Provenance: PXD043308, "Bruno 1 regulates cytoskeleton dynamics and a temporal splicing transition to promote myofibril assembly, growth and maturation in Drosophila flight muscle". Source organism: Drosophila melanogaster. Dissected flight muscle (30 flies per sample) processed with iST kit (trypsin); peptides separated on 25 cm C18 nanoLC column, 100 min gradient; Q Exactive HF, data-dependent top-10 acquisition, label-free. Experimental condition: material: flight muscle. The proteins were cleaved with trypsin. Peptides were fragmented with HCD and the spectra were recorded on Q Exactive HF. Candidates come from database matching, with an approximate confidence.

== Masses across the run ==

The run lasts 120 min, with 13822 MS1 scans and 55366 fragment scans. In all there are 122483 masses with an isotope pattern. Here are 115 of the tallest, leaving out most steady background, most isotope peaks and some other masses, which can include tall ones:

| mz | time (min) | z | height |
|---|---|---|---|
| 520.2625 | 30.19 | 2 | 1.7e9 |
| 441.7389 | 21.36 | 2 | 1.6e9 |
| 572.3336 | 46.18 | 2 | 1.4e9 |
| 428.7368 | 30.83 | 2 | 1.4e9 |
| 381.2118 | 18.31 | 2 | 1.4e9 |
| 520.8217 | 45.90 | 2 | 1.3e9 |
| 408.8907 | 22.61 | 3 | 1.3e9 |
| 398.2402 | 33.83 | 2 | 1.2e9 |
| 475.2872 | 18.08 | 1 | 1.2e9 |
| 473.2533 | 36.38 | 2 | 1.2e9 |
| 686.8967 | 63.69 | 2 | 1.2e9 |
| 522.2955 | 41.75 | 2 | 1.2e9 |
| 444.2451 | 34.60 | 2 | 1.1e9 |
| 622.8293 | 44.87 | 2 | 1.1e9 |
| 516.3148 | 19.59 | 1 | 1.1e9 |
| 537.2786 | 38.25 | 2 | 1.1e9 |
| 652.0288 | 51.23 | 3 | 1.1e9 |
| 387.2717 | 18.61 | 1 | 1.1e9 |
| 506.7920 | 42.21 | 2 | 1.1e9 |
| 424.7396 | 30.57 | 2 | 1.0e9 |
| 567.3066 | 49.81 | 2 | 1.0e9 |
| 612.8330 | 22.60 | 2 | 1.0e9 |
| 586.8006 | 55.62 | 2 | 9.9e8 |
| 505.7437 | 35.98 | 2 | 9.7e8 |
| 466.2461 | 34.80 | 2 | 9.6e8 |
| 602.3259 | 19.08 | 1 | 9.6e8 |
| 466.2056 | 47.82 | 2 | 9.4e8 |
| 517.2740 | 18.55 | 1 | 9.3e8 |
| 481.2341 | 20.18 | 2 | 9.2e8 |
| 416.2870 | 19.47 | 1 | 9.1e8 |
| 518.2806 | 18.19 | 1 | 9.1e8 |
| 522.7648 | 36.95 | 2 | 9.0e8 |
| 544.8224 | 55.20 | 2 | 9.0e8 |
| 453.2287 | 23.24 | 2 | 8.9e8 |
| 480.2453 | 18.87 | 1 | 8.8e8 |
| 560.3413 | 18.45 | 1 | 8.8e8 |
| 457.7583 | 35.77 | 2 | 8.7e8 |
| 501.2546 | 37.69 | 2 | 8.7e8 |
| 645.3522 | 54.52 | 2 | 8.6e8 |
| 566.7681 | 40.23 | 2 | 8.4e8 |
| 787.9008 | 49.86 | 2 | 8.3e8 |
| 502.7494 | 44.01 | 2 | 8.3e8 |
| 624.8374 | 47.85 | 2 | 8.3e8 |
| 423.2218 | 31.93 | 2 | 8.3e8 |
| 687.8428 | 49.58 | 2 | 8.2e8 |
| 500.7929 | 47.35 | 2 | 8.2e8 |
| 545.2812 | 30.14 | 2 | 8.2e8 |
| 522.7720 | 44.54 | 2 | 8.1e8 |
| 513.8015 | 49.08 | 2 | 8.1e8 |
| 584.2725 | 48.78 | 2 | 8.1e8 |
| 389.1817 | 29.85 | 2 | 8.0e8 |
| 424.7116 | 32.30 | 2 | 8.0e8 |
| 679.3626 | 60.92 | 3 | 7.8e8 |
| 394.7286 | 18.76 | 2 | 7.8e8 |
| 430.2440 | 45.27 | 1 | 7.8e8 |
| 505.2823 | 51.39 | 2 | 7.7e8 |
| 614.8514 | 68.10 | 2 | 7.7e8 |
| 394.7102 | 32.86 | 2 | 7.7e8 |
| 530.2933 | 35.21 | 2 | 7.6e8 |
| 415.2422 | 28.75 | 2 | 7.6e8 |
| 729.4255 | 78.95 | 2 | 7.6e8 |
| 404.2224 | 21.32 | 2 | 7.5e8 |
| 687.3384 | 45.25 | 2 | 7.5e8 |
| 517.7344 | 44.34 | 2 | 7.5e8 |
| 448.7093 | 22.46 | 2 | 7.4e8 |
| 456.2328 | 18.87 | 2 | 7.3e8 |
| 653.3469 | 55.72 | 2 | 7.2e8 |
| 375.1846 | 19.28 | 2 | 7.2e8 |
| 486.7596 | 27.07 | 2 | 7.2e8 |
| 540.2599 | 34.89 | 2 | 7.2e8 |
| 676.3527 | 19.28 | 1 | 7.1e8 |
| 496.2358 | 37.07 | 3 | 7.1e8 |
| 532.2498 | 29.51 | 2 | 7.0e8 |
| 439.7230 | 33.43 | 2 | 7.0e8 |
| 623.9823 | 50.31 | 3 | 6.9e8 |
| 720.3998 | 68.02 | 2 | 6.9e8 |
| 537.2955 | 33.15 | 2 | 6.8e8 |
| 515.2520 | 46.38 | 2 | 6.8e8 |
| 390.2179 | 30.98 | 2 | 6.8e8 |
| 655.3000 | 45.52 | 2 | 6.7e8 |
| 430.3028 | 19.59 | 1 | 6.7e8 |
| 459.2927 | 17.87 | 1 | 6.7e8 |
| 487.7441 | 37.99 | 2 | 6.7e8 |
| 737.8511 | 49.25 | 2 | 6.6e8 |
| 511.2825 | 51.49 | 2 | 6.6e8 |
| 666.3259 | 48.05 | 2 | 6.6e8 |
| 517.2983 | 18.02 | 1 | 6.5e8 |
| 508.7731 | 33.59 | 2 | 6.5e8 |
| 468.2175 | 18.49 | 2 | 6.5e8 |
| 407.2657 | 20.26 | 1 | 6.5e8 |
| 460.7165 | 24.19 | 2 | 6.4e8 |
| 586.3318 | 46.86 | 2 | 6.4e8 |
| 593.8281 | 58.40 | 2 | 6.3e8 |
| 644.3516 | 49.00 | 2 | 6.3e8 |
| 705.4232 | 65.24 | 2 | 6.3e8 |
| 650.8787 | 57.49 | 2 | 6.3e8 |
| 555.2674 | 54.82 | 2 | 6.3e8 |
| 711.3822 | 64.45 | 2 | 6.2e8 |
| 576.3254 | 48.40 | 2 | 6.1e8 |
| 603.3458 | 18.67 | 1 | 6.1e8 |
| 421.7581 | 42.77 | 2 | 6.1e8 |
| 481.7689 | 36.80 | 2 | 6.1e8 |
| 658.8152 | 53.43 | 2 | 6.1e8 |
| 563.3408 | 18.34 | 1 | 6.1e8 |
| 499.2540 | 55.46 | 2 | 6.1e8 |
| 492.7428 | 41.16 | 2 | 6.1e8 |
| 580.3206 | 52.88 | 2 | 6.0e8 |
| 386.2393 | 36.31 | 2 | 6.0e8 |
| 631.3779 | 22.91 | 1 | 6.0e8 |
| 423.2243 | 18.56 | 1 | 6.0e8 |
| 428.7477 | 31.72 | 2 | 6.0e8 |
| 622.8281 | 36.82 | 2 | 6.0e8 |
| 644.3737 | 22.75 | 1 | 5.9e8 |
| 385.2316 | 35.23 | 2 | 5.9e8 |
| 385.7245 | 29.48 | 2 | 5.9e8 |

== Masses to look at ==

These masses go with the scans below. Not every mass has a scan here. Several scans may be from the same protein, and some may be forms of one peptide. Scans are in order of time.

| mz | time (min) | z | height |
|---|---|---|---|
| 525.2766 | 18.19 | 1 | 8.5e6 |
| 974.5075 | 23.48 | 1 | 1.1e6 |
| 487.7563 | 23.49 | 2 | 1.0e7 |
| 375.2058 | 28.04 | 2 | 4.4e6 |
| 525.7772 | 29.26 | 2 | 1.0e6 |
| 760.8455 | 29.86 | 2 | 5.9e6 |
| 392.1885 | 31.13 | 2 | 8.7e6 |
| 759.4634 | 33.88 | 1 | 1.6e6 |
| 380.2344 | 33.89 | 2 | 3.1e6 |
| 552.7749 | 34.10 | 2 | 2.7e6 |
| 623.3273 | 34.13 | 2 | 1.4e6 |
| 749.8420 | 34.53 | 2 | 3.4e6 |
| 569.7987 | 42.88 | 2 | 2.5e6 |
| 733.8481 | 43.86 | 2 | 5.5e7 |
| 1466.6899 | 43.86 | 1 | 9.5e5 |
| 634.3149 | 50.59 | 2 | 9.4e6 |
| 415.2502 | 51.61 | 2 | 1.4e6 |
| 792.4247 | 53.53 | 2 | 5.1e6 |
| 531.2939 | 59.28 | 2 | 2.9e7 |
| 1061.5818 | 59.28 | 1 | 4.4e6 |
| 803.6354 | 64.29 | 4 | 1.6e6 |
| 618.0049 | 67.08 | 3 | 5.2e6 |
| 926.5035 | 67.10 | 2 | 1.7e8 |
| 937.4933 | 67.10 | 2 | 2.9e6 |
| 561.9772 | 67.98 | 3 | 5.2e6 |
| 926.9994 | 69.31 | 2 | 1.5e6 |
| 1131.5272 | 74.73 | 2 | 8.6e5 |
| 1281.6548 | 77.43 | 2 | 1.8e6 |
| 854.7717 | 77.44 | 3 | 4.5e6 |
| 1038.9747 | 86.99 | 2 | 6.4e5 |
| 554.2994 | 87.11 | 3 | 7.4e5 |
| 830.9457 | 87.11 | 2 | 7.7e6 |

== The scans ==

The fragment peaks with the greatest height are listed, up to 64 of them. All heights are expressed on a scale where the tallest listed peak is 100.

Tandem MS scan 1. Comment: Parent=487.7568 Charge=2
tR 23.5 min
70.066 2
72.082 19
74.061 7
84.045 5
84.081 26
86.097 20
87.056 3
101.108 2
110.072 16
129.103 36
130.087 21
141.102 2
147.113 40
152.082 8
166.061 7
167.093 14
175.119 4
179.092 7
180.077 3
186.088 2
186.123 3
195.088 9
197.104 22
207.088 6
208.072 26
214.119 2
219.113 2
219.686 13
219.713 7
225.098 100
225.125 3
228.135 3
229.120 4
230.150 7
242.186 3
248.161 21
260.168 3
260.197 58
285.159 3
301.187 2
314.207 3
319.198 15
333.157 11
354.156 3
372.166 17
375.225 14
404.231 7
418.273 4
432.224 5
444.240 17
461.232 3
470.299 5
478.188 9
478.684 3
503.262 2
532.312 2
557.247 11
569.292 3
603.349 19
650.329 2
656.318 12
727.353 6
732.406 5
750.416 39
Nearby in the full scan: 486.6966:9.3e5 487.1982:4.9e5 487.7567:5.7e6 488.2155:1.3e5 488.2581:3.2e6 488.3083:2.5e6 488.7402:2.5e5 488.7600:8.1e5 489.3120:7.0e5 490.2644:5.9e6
Assignment: SHFANVATK
How sure: very high
Also possible: n/a
Explained peaks: V immonium at 72.08, T immonium at 74.06, K-NH3 immonium at 84.08, N immonium at 87.06, K immonium at 101.11, H immonium at 110.07, y1-H2O at 129.10, y1-NH3 at 130.09, y1 at 147.11, int(AN) at 186.09, int(NV-CO) at 186.12, a2 at 197.10, b2-H2O at 207.09, int(NV) at 214.12, int(FA) at 219.11, b2 at 225.10, y2-H2O at 230.15, y2 at 248.16, y3-H2O at 301.19, y3 at 319.20, int(FAN) at 333.16, b3-H2O at 354.16, b3 at 372.17, int(FANV) at 432.22, y8^2 at 444.24, y5 at 532.31, b5 at 557.25, y6 at 603.35, b6 at 656.32, b7 at 727.35, y7-H2O at 732.41, y7 at 750.42

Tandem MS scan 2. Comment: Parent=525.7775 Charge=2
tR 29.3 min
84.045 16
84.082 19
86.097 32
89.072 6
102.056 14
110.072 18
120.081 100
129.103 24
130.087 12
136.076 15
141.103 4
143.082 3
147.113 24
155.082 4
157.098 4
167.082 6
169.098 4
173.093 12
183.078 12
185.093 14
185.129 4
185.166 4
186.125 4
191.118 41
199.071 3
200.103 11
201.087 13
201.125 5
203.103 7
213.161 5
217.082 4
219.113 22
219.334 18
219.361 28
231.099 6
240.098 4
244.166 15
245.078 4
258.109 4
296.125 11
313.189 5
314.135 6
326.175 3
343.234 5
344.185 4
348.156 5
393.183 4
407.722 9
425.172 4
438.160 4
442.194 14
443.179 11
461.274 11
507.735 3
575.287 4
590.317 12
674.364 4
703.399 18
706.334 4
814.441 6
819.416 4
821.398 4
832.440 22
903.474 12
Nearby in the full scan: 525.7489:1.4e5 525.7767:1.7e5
Assignment: FAELEK[+57.0215]EK
How sure: low
Also possible: FAELEKE[+57.0215]K [very low]
Explained peaks, assuming the first: E-H2O immonium at 84.05, K-NH3 immonium at 84.08, L/I immonium at 86.10, E immonium at 102.06, F immonium at 120.08, y1-H2O at 129.10, y1-NH3 at 130.09, y1 at 147.11, int(AE-CO) at 173.09, int(AE-H2O) at 183.08, a2 at 191.12, int(AE) at 201.09, b2 at 219.11, b3 at 348.16, y6-H2O^2 at 407.72, y3 at 461.27, y4 at 590.32, y5 at 703.40, y6-H2O at 814.44, y6 at 832.44, y7 at 903.47

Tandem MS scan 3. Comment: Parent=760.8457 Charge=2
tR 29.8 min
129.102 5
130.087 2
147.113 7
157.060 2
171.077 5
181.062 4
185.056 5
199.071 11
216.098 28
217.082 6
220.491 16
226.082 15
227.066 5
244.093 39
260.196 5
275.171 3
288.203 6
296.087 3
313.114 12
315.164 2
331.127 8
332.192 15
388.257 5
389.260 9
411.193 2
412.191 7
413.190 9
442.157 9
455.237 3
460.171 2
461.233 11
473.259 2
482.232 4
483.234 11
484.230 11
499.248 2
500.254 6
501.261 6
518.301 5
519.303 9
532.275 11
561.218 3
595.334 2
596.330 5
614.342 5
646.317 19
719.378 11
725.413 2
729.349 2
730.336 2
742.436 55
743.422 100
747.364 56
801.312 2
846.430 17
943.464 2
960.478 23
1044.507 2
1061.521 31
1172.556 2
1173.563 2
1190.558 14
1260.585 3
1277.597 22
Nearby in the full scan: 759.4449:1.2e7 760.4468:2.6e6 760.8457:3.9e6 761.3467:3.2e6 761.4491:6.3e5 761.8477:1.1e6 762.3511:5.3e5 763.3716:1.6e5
Assignment: NESETNVTNAEGGAK
How sure: very high
Also possible: n/a
Explained peaks: y1-H2O at 129.10, y1-NH3 at 130.09, y1 at 147.11, int(ES-H2O) at 199.07, a2 at 216.10, int(ES) at 217.08, b2-H2O at 226.08, b2-NH3 at 227.07, b2 at 244.09, y3 at 275.17, b3-H2O at 313.11, y4-NH3 at 315.16, b3 at 331.13, y4 at 332.19, b4-H2O at 442.16, b4 at 460.17, y5 at 461.23, y6 at 532.28, b5 at 561.22, y7 at 646.32, y8-H2O at 729.35, y8-NH3 at 730.34, y8 at 747.36, y9 at 846.43, y10-NH3 at 943.46, y10 at 960.48, y11-NH3 at 1044.51, y11 at 1061.52, y12-H2O at 1172.56, y12-H2O isotope at 1173.56, y12 at 1190.56, y13-NH3 at 1260.59, y13 at 1277.60

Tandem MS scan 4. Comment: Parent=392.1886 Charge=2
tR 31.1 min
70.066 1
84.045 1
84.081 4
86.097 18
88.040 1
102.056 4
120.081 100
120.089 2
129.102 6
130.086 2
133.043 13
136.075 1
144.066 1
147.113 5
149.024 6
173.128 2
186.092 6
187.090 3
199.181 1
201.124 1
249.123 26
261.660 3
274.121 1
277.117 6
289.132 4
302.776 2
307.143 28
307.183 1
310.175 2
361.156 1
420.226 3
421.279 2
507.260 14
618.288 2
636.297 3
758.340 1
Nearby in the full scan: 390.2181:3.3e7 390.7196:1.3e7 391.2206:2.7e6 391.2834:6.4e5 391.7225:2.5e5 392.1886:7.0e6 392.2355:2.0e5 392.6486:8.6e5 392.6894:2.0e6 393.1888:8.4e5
Assignment: EFSAAMK
How sure: moderate
Also possible: n/a
Explained peaks: E-H2O immonium at 84.05, K-NH3 immonium at 84.08, a1 at 102.06, F immonium at 120.08, y1-H2O at 129.10, y1-NH3 at 130.09, y1 at 147.11, a2 at 249.12, int(AAM) at 274.12, b2 at 277.12, int(SAAM) at 361.16, y4 at 420.23, y5 at 507.26

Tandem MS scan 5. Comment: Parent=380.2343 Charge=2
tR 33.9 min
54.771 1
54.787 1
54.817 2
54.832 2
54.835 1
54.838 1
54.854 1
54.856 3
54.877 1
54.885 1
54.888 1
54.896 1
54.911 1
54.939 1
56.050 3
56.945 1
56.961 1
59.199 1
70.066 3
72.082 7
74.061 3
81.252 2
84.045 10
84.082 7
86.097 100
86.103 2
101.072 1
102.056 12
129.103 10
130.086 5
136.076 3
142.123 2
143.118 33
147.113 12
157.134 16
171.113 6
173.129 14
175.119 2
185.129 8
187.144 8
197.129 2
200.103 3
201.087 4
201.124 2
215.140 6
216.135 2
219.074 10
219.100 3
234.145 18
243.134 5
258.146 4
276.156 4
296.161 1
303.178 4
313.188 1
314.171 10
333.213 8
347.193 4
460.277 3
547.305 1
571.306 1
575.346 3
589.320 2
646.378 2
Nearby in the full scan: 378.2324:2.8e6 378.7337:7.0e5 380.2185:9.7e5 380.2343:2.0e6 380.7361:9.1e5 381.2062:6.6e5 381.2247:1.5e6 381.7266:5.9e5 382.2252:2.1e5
Assignment: LAELVSK
How sure: very high
Also possible: n/a
Explained peaks: V immonium at 72.08, E-H2O immonium at 84.05, K-NH3 immonium at 84.08, L/I immonium at 86.10, E immonium at 102.06, y1-H2O at 129.10, y1-NH3 at 130.09, y1 at 147.11, a2 at 157.13, b2 at 185.13, int(AE) at 201.09, y4-NH3^2 at 215.14, y2-H2O at 216.14, y2 at 234.15, int(EL) at 243.13, b3-H2O at 296.16, b3 at 314.17, y3 at 333.21, y5 at 575.35, y6 at 646.38

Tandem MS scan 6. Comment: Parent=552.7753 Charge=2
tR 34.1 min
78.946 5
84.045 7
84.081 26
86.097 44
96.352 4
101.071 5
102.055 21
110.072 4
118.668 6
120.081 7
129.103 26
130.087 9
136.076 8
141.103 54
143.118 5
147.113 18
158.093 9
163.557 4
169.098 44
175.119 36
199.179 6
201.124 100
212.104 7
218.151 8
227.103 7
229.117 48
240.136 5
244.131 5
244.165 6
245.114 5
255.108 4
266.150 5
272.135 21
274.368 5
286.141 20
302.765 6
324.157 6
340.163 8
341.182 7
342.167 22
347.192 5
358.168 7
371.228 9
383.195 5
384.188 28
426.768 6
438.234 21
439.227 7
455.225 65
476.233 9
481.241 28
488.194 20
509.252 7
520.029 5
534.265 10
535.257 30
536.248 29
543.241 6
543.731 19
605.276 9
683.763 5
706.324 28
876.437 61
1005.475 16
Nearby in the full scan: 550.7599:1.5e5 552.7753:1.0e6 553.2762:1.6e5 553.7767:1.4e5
Assignment: VEGLTEEEAK
How sure: very high
Also possible: n/a
Explained peaks: E-H2O immonium at 84.05, K-NH3 immonium at 84.08, L/I immonium at 86.10, E immonium at 102.06, y1-H2O at 129.10, y1-NH3 at 130.09, y1 at 147.11, a2 at 201.12, y2 at 218.15, b2 at 229.12, b3 at 286.14, y3 at 347.19, y4 at 476.23, y5 at 605.28, y6 at 706.32, y8 at 876.44, y9 at 1005.48

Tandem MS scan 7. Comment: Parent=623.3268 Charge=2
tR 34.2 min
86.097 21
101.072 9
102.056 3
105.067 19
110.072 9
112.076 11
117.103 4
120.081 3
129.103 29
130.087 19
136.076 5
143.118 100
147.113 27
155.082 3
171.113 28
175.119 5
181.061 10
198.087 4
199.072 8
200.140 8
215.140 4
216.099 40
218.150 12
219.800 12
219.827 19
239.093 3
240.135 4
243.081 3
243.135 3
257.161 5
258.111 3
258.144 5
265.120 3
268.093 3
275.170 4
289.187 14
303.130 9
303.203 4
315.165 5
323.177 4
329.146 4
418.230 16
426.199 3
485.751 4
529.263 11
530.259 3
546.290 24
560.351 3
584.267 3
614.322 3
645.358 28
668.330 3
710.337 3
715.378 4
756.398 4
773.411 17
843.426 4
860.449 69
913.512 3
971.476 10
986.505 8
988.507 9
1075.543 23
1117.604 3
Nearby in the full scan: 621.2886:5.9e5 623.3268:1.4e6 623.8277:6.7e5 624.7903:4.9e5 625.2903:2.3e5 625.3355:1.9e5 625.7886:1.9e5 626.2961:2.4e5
Assignment: GISQSQVQEAAK
How sure: very high
Also possible: n/a
Explained peaks: L/I immonium at 86.10, Q immonium at 101.07, E immonium at 102.06, y1-H2O at 129.10, y1-NH3 at 130.09, a2 at 143.12, y1 at 147.11, b2 at 171.11, int(SQ-H2O) at 198.09, y2-H2O at 200.14, int(SQ) at 216.10, y2 at 218.15, b3-H2O at 240.14, int(QE) at 258.11, b3 at 258.14, y3 at 289.19, int(SQS) at 303.13, int(SQV) at 315.17, int(QEA) at 329.15, y4 at 418.23, y9-H2O^2 at 485.75, y5-NH3 at 529.26, y5 at 546.29, b6-NH3 at 584.27, prec-H2O^2 at 614.32, y6 at 645.36, y7 at 773.41, y8-NH3 at 843.43, y8 at 860.45, y9-NH3 at 971.48, y9 at 988.51, y10 at 1075.54

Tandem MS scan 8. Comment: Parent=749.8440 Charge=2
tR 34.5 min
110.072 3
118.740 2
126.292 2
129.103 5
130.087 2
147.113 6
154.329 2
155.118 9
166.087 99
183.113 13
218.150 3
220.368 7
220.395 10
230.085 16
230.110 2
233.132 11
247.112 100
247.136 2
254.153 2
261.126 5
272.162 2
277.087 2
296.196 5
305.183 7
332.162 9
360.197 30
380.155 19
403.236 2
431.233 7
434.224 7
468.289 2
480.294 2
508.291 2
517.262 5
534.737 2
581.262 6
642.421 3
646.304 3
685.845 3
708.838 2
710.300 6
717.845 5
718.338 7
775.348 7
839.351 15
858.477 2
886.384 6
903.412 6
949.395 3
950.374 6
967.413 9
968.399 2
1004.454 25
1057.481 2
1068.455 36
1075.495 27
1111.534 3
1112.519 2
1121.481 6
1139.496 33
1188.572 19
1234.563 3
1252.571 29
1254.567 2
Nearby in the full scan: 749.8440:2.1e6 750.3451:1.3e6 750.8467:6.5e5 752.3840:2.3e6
Assignment: VM[+15.9949]IATQEEM[+15.9949]ESAK
How sure: very high
Also possible: n/a
Explained peaks: y1-H2O at 129.10, y1-NH3 at 130.09, y1 at 147.11, b2-CH4SO at 183.11, y2 at 218.15, int(M[+15.9949]I-CO) at 233.13, b2 at 247.11, int(M[+15.9949]I) at 261.13, int(EM[+15.9949]) at 277.09, b3-CH4SO at 296.20, y3 at 305.18, int(M[+15.9949]IA) at 332.16, b3 at 360.20, a4 at 403.24, b4 at 431.23, y4 at 434.22, y5-CH4SO at 517.26, y9^2 at 534.74, y5 at 581.26, y6-CH4SO at 646.30, y6 at 710.30, prec-CH4SO^2 at 717.85, y7-CH4SO at 775.35, y7 at 839.35, y8-CH4SO at 903.41, y8-H2O at 949.40, y8-NH3 at 950.37, y8 at 967.41, y9-CH4SO at 1004.45, y9 at 1068.46, y10-CH4SO at 1075.50, y10-H2O at 1121.48, y10 at 1139.50, y11-CH4SO at 1188.57, y11-H2O at 1234.56, y11 at 1252.57

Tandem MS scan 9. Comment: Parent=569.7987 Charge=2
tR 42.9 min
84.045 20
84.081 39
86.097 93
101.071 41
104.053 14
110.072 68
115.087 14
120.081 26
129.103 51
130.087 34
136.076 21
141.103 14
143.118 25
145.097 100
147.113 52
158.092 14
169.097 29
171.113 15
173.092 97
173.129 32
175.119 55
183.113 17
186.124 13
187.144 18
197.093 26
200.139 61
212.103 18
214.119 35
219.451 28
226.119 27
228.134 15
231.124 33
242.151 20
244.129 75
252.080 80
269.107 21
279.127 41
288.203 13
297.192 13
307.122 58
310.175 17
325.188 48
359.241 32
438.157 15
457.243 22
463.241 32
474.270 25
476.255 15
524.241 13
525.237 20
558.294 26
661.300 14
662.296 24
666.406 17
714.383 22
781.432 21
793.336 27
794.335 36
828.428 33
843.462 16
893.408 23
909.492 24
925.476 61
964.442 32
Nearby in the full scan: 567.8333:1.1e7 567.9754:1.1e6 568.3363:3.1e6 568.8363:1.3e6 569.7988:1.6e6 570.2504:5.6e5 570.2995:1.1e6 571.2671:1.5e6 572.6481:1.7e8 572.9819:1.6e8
Assignment: VNPNGVTFYK
How sure: very high
Also possible: n/a
Explained peaks: K-NH3 immonium at 84.08, F immonium at 120.08, y1-H2O at 129.10, y1-NH3 at 130.09, Y immonium at 136.08, y1 at 147.11, a2 at 186.12, b2-NH3 at 197.09, b2 at 214.12, y2 at 310.18, y3 at 457.24, y8^2 at 463.24, y4 at 558.29, y6 at 714.38, y7 at 828.43, y8 at 925.48

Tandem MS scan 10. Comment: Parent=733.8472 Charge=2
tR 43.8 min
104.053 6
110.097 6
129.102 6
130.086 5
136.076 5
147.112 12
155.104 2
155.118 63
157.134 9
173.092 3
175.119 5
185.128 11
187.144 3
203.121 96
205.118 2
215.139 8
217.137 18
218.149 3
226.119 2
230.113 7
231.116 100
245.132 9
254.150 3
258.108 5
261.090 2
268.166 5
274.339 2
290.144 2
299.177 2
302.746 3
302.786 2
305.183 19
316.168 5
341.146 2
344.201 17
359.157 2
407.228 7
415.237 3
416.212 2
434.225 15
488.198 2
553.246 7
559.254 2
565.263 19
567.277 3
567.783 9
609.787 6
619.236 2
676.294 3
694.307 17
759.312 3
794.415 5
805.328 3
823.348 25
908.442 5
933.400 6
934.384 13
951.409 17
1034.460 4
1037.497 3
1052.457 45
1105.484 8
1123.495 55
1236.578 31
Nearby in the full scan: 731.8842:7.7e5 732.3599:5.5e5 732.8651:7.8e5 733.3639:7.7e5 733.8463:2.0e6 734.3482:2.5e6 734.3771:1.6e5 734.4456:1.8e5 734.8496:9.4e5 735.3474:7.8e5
Relative to scan 8, the neutral mass is about 31.99 Da lighter. Recurring here: that scan's y1, y2, y3 and y4.
Assignment: VMIATQEEMESAK
How sure: very high
Also possible: n/a
Explained peaks: M immonium at 104.05, y1-H2O at 129.10, y1-NH3 at 130.09, y1 at 147.11, int(IA-CO) at 157.13, int(AT) at 173.09, int(IA) at 185.13, a2 at 203.12, int(MI-CO) at 217.14, y2 at 218.15, int(TQ) at 230.11, b2 at 231.12, int(MI) at 245.13, int(QE) at 258.11, int(EM) at 261.09, y3 at 305.18, int(MIA) at 316.17, int(TQE-H2O) at 341.15, b3 at 344.20, int(TQE) at 359.16, b4 at 415.24, y4-H2O at 416.21, y4 at 434.23, int(TQEE) at 488.20, y10-H2O^2 at 553.25, y5 at 565.26, y11-H2O^2 at 609.79, y6-H2O at 676.29, y6 at 694.31, y7 at 823.35, y8-H2O at 933.40, y8-NH3 at 934.38, y8 at 951.41, y9 at 1052.46, y10-H2O at 1105.48, y10 at 1123.50, y11 at 1236.58

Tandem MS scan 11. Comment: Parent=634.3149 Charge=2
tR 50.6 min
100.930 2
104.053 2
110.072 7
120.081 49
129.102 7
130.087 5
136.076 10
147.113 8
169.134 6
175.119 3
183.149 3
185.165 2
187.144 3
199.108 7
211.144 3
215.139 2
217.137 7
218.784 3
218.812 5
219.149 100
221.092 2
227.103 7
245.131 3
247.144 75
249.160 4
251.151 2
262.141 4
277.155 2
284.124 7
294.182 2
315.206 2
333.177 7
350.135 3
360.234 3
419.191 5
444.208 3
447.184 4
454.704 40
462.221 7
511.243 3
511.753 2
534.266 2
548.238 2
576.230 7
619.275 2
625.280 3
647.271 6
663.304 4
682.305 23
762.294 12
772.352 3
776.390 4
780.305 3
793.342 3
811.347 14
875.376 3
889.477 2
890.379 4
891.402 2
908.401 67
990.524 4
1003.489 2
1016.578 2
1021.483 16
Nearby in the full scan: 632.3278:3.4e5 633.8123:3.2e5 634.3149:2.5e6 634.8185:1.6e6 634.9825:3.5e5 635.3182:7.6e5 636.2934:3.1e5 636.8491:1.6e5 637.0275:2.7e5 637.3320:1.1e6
Assignment: FVLPEGYEADK
How sure: very high
Also possible: n/a
Explained peaks: F immonium at 120.08, y1-H2O at 129.10, y1-NH3 at 130.09, Y immonium at 136.08, y1 at 147.11, int(LP-CO) at 183.15, int(PE-CO) at 199.11, int(LP) at 211.14, a2 at 219.15, int(GY) at 221.09, int(PE) at 227.10, b2 at 247.14, y2 at 262.14, int(PEG) at 284.12, y3 at 333.18, int(EGY) at 350.14, y4-H2O at 444.21, int(PEGY) at 447.18, y8^2 at 454.70, y4 at 462.22, y9^2 at 511.24, int(PEGYE) at 576.23, y5 at 625.28, int(PEGYEA) at 647.27, y6 at 682.31, y7-H2O at 793.34, y7 at 811.35, y8 at 908.40, y9 at 1021.48

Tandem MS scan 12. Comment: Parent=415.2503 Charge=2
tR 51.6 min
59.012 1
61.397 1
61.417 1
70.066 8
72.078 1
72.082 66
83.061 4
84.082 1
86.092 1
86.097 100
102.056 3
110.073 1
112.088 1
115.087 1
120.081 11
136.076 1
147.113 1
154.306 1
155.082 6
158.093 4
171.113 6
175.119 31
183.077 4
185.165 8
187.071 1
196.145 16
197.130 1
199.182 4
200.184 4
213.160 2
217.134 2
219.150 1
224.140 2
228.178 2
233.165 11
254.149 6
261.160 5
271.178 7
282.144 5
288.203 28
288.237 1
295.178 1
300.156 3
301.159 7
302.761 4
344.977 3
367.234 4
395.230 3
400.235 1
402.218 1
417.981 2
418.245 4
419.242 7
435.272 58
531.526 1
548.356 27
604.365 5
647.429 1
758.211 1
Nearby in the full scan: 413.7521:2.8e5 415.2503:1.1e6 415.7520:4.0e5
Assignment: [-17.0265]-QAVIFLR
How sure: very high
Also possible: n/a
Explained peaks: V immonium at 72.08, L/I immonium at 86.10, R-NH3 immonium at 112.09, F immonium at 120.08, a2 at 155.08, y1-NH3 at 158.09, int(AV) at 171.11, y1 at 175.12, b2 at 183.08, int(VI-CO) at 185.17, int(VI) at 213.16, int(IF-CO) at 233.17, a3 at 254.15, int(IF) at 261.16, y2-NH3 at 271.18, b3 at 282.14, y2 at 288.20, a4 at 367.23, b4 at 395.23, y3-NH3 at 418.25, y3 at 435.27, y4 at 548.36, y5 at 647.43

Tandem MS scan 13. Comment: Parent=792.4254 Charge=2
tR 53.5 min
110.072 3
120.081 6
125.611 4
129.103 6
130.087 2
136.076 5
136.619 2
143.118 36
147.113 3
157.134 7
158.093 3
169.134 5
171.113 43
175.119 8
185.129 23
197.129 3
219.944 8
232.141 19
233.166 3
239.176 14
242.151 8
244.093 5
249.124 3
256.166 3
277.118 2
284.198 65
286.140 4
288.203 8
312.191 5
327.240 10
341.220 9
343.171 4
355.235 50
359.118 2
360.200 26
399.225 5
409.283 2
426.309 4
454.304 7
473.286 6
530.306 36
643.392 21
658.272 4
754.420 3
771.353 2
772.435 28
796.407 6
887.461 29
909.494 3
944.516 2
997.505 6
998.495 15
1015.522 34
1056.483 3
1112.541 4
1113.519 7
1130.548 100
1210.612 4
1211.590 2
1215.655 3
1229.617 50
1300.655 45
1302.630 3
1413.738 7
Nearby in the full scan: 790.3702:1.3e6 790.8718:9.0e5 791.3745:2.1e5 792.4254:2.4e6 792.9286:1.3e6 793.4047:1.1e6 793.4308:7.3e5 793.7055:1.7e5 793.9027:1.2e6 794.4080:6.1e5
Assignment: AVIAVDQDELGIQGR
How sure: very high
Also possible: n/a
Explained peaks: a2 at 143.12, int(IA-CO) at 157.13, y1-NH3 at 158.09, b2 at 171.11, y1 at 175.12, int(IA) at 185.13, y2 at 232.14, int(IQ) at 242.15, int(DQ) at 244.09, b3 at 284.20, int(AVD) at 286.14, a4 at 327.24, y3-NH3 at 343.17, b4 at 355.24, int(DQD) at 359.12, y3 at 360.20, int(IAVD) at 399.23, a5 at 426.31, b5 at 454.30, y4 at 473.29, y5 at 530.31, y6 at 643.39, y7-H2O at 754.42, y7 at 772.44, y8 at 887.46, y9-H2O at 997.51, y9-NH3 at 998.50, y9 at 1015.52, y10-H2O at 1112.54, y10-NH3 at 1113.52, y10 at 1130.55, y11 at 1229.62, y12 at 1300.66, y13 at 1413.74

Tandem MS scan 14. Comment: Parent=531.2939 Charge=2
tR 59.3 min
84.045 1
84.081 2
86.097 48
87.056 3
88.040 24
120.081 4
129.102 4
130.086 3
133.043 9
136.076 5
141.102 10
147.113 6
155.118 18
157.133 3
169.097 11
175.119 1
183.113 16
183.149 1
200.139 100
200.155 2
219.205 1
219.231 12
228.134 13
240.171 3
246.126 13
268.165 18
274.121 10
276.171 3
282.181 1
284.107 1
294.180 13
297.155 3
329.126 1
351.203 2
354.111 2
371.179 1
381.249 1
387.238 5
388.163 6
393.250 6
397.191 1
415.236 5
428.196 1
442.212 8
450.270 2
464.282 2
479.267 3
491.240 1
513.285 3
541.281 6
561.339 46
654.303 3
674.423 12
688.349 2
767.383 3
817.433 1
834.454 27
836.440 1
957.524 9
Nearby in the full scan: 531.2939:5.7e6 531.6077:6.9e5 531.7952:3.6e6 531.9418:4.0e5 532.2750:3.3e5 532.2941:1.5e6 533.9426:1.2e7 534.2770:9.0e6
Assignment: NIC[+57.0215]LPAVFK
How sure: very high
Also possible: n/a
Explained peaks: K-NH3 immonium at 84.08, L/I immonium at 86.10, a1 at 87.06, F immonium at 120.08, y1-H2O at 129.10, y1-NH3 at 130.09, C(cam) immonium at 133.04, int(PA-CO) at 141.10, y1 at 147.11, int(PA) at 169.10, a2 at 200.14, b2 at 228.13, int(IC[+57.0215]-CO) at 246.13, int(PAV) at 268.17, int(IC[+57.0215]) at 274.12, y2-H2O at 276.17, int(LPA) at 282.18, y2 at 294.18, int(LPAV) at 381.25, b3 at 388.16, y3 at 393.25, int(PAVF) at 415.24, int(C[+57.0215]LPA) at 442.21, y4 at 464.28, y5 at 561.34, y6 at 674.42, y7-NH3 at 817.43, y7 at 834.45

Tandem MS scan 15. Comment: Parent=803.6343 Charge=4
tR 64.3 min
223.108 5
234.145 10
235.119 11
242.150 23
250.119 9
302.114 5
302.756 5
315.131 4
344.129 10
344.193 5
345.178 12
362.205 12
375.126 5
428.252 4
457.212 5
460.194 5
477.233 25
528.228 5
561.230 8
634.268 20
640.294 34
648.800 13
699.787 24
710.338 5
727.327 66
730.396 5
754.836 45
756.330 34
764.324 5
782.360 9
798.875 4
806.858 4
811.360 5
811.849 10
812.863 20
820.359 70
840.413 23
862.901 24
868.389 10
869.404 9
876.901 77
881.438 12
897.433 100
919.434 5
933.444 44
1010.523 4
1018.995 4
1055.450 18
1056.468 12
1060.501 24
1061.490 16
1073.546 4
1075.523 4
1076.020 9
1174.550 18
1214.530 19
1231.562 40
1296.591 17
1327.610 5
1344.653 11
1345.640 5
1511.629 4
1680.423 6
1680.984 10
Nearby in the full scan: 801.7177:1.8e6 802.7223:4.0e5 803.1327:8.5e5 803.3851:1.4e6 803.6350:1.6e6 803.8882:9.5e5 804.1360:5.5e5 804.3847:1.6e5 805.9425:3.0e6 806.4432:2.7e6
Assignment: IQPHGGPGHWNDPDMLLLGNYGLSYDQSK with an M+2 precursor
How sure: very high
Also possible: n/a
Explained peaks: y2 at 234.15, int(PH) at 235.12, b2 at 242.15, int(PDM) at 344.13, y3-H2O at 344.19, y3-NH3 at 345.18, y3 at 362.21, int(PDML) at 457.21, y4 at 477.23, y5 at 640.29, b12^2 at 648.80, y6 at 727.33, b14^2 at 754.84, prec-NH3^4 at 798.88, b15-H2O^2 at 811.36, b15-NH3^2 at 811.85, b15^2 at 820.36, y7 at 840.41, b16-NH3^2 at 868.39, b16^2 at 876.90, b9 at 881.44, y8 at 897.43, b17^2 at 933.44, y9 at 1060.50, b20^2 at 1075.52, b20^2 isotope at 1076.02, y10 at 1174.55, y11-NH3 at 1214.53, y11 at 1231.56, b12 at 1296.59, y12-NH3 at 1327.61, y12 at 1344.65

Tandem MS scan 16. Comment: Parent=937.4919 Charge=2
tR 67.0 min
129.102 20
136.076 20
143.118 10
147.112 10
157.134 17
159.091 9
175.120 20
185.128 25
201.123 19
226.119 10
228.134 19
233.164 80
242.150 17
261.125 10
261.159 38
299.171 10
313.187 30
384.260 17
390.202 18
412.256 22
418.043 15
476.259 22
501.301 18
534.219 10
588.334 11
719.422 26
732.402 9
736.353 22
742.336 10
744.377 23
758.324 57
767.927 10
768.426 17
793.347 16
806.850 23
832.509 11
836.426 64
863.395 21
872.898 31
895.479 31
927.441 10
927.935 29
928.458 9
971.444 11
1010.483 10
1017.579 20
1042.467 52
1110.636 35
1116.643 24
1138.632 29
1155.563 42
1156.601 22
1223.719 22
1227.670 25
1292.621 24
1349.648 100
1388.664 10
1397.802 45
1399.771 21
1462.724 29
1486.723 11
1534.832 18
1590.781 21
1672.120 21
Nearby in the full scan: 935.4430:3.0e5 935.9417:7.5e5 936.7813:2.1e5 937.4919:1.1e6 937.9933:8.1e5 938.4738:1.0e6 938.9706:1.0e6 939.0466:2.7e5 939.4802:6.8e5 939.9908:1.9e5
Assignment: LAVGAIGHLANVPYASDLA plus a sodium ion in place of a proton (+21.982 Da), site not determined
How sure: high
Also possible: n/a
Explained peaks: Y immonium at 136.08, a2 at 157.13, b2 at 185.13, int(AVG) at 228.13, int(GAI) at 242.15, int(LAN) at 299.17, a5 at 384.26, b5 at 412.26, b8 at 719.42, y7 at 758.32, b16^2 at 767.93, b16^2 isotope at 768.43, b9 at 832.51, b17^2 at 836.43, y9 at 971.44, b11 at 1017.58, y10 at 1042.47, b12 at 1116.64, y11 at 1155.56, y12 at 1292.62, y13 at 1349.65, y14 at 1462.72, b16 at 1534.83, y16 at 1590.78

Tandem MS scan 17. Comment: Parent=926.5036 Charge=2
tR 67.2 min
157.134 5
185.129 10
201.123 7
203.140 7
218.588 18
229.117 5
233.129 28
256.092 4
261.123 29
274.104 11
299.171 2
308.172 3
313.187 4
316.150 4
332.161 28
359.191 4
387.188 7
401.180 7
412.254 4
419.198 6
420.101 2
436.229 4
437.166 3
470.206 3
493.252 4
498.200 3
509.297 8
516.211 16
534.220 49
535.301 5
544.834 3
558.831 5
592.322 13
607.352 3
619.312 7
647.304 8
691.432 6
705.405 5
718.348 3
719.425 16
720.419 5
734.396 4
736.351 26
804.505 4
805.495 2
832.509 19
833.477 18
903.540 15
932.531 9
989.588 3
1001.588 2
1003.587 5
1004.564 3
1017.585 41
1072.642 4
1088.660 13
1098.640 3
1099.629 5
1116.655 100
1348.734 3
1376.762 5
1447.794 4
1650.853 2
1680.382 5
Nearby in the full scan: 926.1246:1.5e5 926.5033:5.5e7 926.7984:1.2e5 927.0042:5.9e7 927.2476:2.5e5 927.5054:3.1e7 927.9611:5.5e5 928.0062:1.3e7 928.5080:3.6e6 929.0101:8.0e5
Compared with scan 16, this peptide measures about 21.98 Da lighter. The peaks in common include scan 16's b2, b5, b8, b9, b11 and b12. Shifted by that mass: scan 16's y7 to 736.35.
Assignment: LAVGAIGHLANVPYASDLA
How sure: very high
Also possible: n/a
Explained peaks: a2 at 157.13, b2 at 185.13, int(DL-CO) at 201.12, y2 at 203.14, int(DL) at 229.12, int(PY-CO) at 233.13, int(ASD-H2O) at 256.09, int(PY) at 261.12, int(ASD) at 274.10, int(LAN) at 299.17, int(IGH) at 308.17, int(SDL) at 316.15, int(PYA) at 332.16, y4-H2O at 387.19, b5 at 412.25, int(HLAN) at 436.23, int(YASD) at 437.17, b11^2 at 509.30, int(PYASD) at 534.22, b12^2 at 558.83, b13^2 at 607.35, int(PYASDL) at 647.30, y7-H2O at 718.35, b8 at 719.43, y7 at 736.35, a9 at 804.51, b9 at 832.51, b10 at 903.54, a11 at 989.59, b11 at 1017.59, a12 at 1088.66, b12-H2O at 1098.64, b12-NH3 at 1099.63, b12 at 1116.66, b14 at 1376.76, b15 at 1447.79, y17-NH3 at 1650.85

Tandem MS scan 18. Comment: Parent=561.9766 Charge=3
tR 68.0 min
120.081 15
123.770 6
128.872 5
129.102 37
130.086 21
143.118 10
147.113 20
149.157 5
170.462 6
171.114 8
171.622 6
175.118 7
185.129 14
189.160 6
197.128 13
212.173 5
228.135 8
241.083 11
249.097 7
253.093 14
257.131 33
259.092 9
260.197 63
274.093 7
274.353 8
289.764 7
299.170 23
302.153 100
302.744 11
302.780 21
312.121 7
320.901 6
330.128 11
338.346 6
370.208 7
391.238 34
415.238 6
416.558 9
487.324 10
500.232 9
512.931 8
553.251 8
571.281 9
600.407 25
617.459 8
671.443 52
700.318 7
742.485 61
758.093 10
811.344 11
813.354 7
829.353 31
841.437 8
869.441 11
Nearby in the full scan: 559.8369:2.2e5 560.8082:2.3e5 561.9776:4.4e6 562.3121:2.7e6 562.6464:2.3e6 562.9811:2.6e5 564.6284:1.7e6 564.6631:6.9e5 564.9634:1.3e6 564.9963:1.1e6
Assignment: no reliable match

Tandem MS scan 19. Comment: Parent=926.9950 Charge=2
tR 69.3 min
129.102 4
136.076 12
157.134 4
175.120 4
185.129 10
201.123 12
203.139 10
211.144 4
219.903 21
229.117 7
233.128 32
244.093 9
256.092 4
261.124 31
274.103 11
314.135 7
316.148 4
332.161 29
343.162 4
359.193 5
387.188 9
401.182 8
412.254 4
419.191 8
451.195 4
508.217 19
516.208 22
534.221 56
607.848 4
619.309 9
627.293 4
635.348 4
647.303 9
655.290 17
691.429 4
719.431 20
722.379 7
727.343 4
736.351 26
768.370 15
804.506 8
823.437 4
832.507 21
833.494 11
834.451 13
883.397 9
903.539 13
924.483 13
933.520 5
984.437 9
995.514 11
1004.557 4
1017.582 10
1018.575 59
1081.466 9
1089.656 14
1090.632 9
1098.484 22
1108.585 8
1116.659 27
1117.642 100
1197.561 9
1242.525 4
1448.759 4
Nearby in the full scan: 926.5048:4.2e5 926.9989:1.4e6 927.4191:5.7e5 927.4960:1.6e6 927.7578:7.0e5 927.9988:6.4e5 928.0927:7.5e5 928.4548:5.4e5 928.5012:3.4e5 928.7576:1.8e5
Compared with scan 17, this peptide measures about 0.98 Da heavier. The peaks in common include scan 17's b2, b5, b8, b9, b10, y2 and y7. Moved by the same mass, divided by the ion's charge: that scan's b11 to 1018.58, b12 to 1117.64, b13^2 to 607.85.
Assignment: LAVGAIGHLAN[+0.9840]VPYASDLA
How sure: very high
Also possible: n/a
Explained peaks: Y immonium at 136.08, a2 at 157.13, b2 at 185.13, y2 at 203.14, int(ASD-H2O) at 256.09, int(ASD) at 274.10, int(SDL) at 316.15, int(PYA) at 332.16, y4-H2O at 387.19, b5 at 412.25, int(PYAS) at 419.19, int(PYASD) at 534.22, b13^2 at 607.85, int(PYASDL) at 647.30, a8 at 691.43, b8 at 719.43, y7 at 736.35, a9 at 804.51, b9 at 832.51, b10 at 903.54, b11 at 1018.58, b12 at 1117.64

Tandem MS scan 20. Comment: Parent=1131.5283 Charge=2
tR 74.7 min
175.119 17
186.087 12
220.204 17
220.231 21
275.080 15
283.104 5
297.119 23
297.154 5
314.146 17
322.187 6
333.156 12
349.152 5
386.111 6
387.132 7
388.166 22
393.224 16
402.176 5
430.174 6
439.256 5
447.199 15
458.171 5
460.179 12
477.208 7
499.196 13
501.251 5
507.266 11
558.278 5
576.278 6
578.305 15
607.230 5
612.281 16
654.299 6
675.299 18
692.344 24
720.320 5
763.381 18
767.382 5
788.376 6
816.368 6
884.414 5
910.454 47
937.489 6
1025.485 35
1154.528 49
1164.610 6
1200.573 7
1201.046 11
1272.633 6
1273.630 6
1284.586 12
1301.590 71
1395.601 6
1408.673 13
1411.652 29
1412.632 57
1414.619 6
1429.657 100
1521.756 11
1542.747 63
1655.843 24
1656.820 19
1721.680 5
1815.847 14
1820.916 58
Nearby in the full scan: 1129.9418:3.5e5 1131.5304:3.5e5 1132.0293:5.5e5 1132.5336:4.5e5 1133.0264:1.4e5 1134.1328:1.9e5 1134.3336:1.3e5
Assignment: FGQNC[+57.0215]LIQFEDFANANAFR
How sure: very high
Also possible: n/a
Explained peaks: y1 at 175.12, int(GQ) at 186.09, int(NC[+57.0215]) at 275.08, y2 at 322.19, b3 at 333.16, int(NC[+57.0215]L) at 388.17, y3 at 393.22, b4-NH3 at 430.17, b4 at 447.20, int(NC[+57.0215]LI) at 501.25, y4 at 507.27, y5 at 578.31, b5 at 607.23, y6 at 692.34, b6 at 720.32, y7 at 763.38, b7-NH3 at 816.37, y8 at 910.45, y9 at 1025.49, y10 at 1154.53, y11-NH3 at 1284.59, y11 at 1301.59, y12-H2O at 1411.65, y12-NH3 at 1412.63, y12 at 1429.66, y13 at 1542.75, y14 at 1655.84, y15 at 1815.85

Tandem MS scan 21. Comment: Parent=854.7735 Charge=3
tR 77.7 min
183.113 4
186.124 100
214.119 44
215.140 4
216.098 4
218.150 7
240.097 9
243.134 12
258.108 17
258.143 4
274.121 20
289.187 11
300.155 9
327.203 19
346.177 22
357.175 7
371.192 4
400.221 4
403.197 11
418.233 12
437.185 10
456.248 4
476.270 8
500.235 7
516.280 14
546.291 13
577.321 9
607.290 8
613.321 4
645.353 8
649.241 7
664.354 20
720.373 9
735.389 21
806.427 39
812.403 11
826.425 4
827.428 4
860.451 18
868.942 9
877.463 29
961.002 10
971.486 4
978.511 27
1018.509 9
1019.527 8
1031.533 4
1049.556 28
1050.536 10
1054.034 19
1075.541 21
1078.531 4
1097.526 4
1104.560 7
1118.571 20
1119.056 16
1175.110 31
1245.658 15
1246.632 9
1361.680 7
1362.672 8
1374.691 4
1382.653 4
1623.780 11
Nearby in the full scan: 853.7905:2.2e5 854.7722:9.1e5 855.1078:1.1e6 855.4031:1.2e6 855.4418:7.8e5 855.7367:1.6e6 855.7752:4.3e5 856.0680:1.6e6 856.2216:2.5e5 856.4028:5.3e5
Against scan 7, the neutral mass is about 1316.66 Da heavier. Shared peaks include scan 7's y2, y3, y4, y5, y6, y8 and y10.
Assignment: NVLEADALLGAIDGISQSQVQEAAK with a sodium ion in place of a proton (+21.982 Da) (unlocalised)
How sure: high
Also possible: n/a
Explained peaks: a2 at 186.12, b2 at 214.12, int(LE-CO) at 215.14, int(SQ) at 216.10, y2 at 218.15, int(QE-H2O) at 240.10, int(LE) at 243.13, int(QE) at 258.11, int(GIS) at 258.14, y3 at 289.19, int(DAL) at 300.16, b3 at 327.20, int(VQE) at 357.18, int(ADAL) at 371.19, y4-H2O at 400.22, y4 at 418.23, b4 at 456.25, y5 at 546.29, y6 at 645.35, y16^2 at 812.40, b8 at 826.43, y8 at 860.45, y17^2 at 868.94, y19^2 at 961.00, y9-NH3 at 971.49, b10-H2O at 978.51, y20^2 at 1018.51, b11-H2O at 1049.56, b11-NH3 at 1050.54, y21^2 at 1054.03, y10 at 1075.54, y22^2 at 1118.57, y23^2 at 1175.11, y12 at 1245.66, b14 at 1374.69, y13 at 1382.65, y16 at 1623.78

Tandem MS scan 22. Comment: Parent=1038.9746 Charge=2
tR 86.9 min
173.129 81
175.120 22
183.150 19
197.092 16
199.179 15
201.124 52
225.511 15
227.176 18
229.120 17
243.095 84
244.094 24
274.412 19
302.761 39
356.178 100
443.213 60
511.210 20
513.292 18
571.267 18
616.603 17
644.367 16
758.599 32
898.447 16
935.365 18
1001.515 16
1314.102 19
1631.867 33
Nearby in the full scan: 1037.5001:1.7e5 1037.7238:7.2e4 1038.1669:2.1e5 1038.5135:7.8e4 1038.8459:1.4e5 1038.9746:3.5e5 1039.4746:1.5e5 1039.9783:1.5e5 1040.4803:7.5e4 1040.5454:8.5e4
Assignment: unassigned

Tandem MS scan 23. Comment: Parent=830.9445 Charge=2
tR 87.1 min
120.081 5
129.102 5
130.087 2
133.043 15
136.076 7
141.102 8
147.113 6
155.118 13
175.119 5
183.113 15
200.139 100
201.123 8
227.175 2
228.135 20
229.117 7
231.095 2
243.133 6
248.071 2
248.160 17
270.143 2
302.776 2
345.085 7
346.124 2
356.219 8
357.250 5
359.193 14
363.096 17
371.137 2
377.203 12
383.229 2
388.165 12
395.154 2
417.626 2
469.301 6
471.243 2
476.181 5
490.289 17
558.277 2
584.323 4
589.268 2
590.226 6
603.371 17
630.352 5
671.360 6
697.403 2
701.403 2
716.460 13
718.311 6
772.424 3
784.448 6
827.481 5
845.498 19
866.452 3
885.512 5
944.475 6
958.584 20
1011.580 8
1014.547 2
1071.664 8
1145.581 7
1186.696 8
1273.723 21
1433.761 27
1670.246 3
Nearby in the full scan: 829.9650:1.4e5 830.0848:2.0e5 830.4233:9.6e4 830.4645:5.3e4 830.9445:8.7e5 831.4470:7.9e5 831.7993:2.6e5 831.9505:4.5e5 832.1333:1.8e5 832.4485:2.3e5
Assignment: NIC[+57.0215]SDLLELLIETK
How sure: very high
Also possible: n/a
Explained peaks: y1-H2O at 129.10, y1-NH3 at 130.09, C(cam) immonium at 133.04, y1 at 147.11, a2 at 200.14, int(DL-CO) at 201.12, int(LL) at 227.18, b2 at 228.14, int(DL) at 229.12, int(ET) at 231.10, int(LE) at 243.13, int(C[+57.0215]S) at 248.07, y2 at 248.16, int(C[+57.0215]SD-H2O) at 345.09, int(LLE) at 356.22, y3-H2O at 359.19, int(C[+57.0215]SD) at 363.10, b3-NH3 at 371.14, y3 at 377.20, b3 at 388.17, int(LLEL) at 469.30, int(DLLE) at 471.24, int(IC[+57.0215]SD) at 476.18, y4 at 490.29, b5 at 590.23, y5 at 603.37, y6 at 716.46, y7-H2O at 827.48, y7 at 845.50, y8 at 958.58, y9 at 1071.66, y10 at 1186.70, y11 at 1273.72, y12 at 1433.76

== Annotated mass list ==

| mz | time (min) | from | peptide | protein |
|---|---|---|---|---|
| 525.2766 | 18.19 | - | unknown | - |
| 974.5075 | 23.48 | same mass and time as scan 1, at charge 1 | SHFANVATK | RpL4 |
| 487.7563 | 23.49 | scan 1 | SHFANVATK | RpL4 |
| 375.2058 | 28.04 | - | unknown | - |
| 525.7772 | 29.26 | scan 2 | FAELEK[+57.0215]EK (uncertain) | RpL27A, if the peptide is right |
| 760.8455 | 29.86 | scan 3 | NESETNVTNAEGGAK | vig |
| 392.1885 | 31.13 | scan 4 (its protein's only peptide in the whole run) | EFSAAMK (uncertain) | Vps39, if the peptide is right (rests on one peptide) |
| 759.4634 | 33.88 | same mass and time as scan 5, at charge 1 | LAELVSK | Men |
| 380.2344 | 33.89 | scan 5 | LAELVSK | Men |
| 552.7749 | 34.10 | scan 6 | VEGLTEEEAK | Men |
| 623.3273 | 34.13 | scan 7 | GISQSQVQEAAK | UQCR-C2 |
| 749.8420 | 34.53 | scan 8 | VM[+15.9949]IATQEEM[+15.9949]ESAK | ND-B18 |
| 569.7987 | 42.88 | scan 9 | VNPNGVTFYK | Alpha-galactosidase (Q7K127) |
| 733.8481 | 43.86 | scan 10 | VMIATQEEMESAK | ND-B18 |
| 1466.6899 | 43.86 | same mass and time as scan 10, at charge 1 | VMIATQEEMESAK | ND-B18 |
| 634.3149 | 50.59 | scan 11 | FVLPEGYEADK | Hsp22 |
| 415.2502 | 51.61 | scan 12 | [-17.0265]-QAVIFLR | RpL4 |
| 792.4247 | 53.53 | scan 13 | AVIAVDQDELGIQGR | Alpha-galactosidase (Q7K127) |
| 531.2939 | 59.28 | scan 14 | NIC[+57.0215]LPAVFK | RpL4 |
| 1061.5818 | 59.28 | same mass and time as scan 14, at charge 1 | NIC[+57.0215]LPAVFK | RpL4 |
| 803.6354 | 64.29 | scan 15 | IQPHGGPGHWNDPDMLLLGNYGLSYDQSK with an M+2 precursor | Alpha-galactosidase (Q7K127) |
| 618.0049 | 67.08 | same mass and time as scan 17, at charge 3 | LAVGAIGHLANVPYASDLA | UQCR-C2 |
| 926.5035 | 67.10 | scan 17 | LAVGAIGHLANVPYASDLA | UQCR-C2 |
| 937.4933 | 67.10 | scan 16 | LAVGAIGHLANVPYASDLA plus a sodium ion in place of a proton (+21.982 Da), site not determined | UQCR-C2 |
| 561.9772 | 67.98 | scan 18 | unknown | - |
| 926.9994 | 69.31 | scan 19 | LAVGAIGHLAN[+0.9840]VPYASDLA | UQCR-C2 |
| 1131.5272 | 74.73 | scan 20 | FGQNC[+57.0215]LIQFEDFANANAFR | Men |
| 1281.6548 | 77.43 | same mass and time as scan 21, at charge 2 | NVLEADALLGAIDGISQSQVQEAAK with a sodium ion in place of a proton (+21.982 Da) (unlocalised) | UQCR-C2 |
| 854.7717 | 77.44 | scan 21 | NVLEADALLGAIDGISQSQVQEAAK, carrying a sodium ion in place of a proton (+21.982 Da) at an undetermined site | UQCR-C2 |
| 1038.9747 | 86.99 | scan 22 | unknown | - |
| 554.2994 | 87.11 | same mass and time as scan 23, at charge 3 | NIC[+57.0215]SDLLELLIETK | bel |
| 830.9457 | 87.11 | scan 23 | NIC[+57.0215]SDLLELLIETK | bel |

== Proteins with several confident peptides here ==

- Scans 1, 12 and 14: 3 peptides of Large ribosomal subunit protein uL4 (RpL4, P09180). These scans cover residues 24-32, 169-175 and 368-376 of its 401 residues.
- Scans 5, 6 and 20: 3 peptides of Malic enzyme (Men, Q9NIW2). These scans cover residues 439-457, 522-531 and 689-695 of its 763 residues.
- Scans 7, 16, 17, 19 and 21: 3 peptides of AT02348p (UQCR-C2, Q9VV75). These scans cover residues 391-415 and 422-440 of its 440 residues.
- Scans 9, 13 and 15: 3 peptides of Alpha-galactosidase (CT24026, Q7K127). These scans cover residues 246-274, 308-322 and 404-413 of its 417 residues.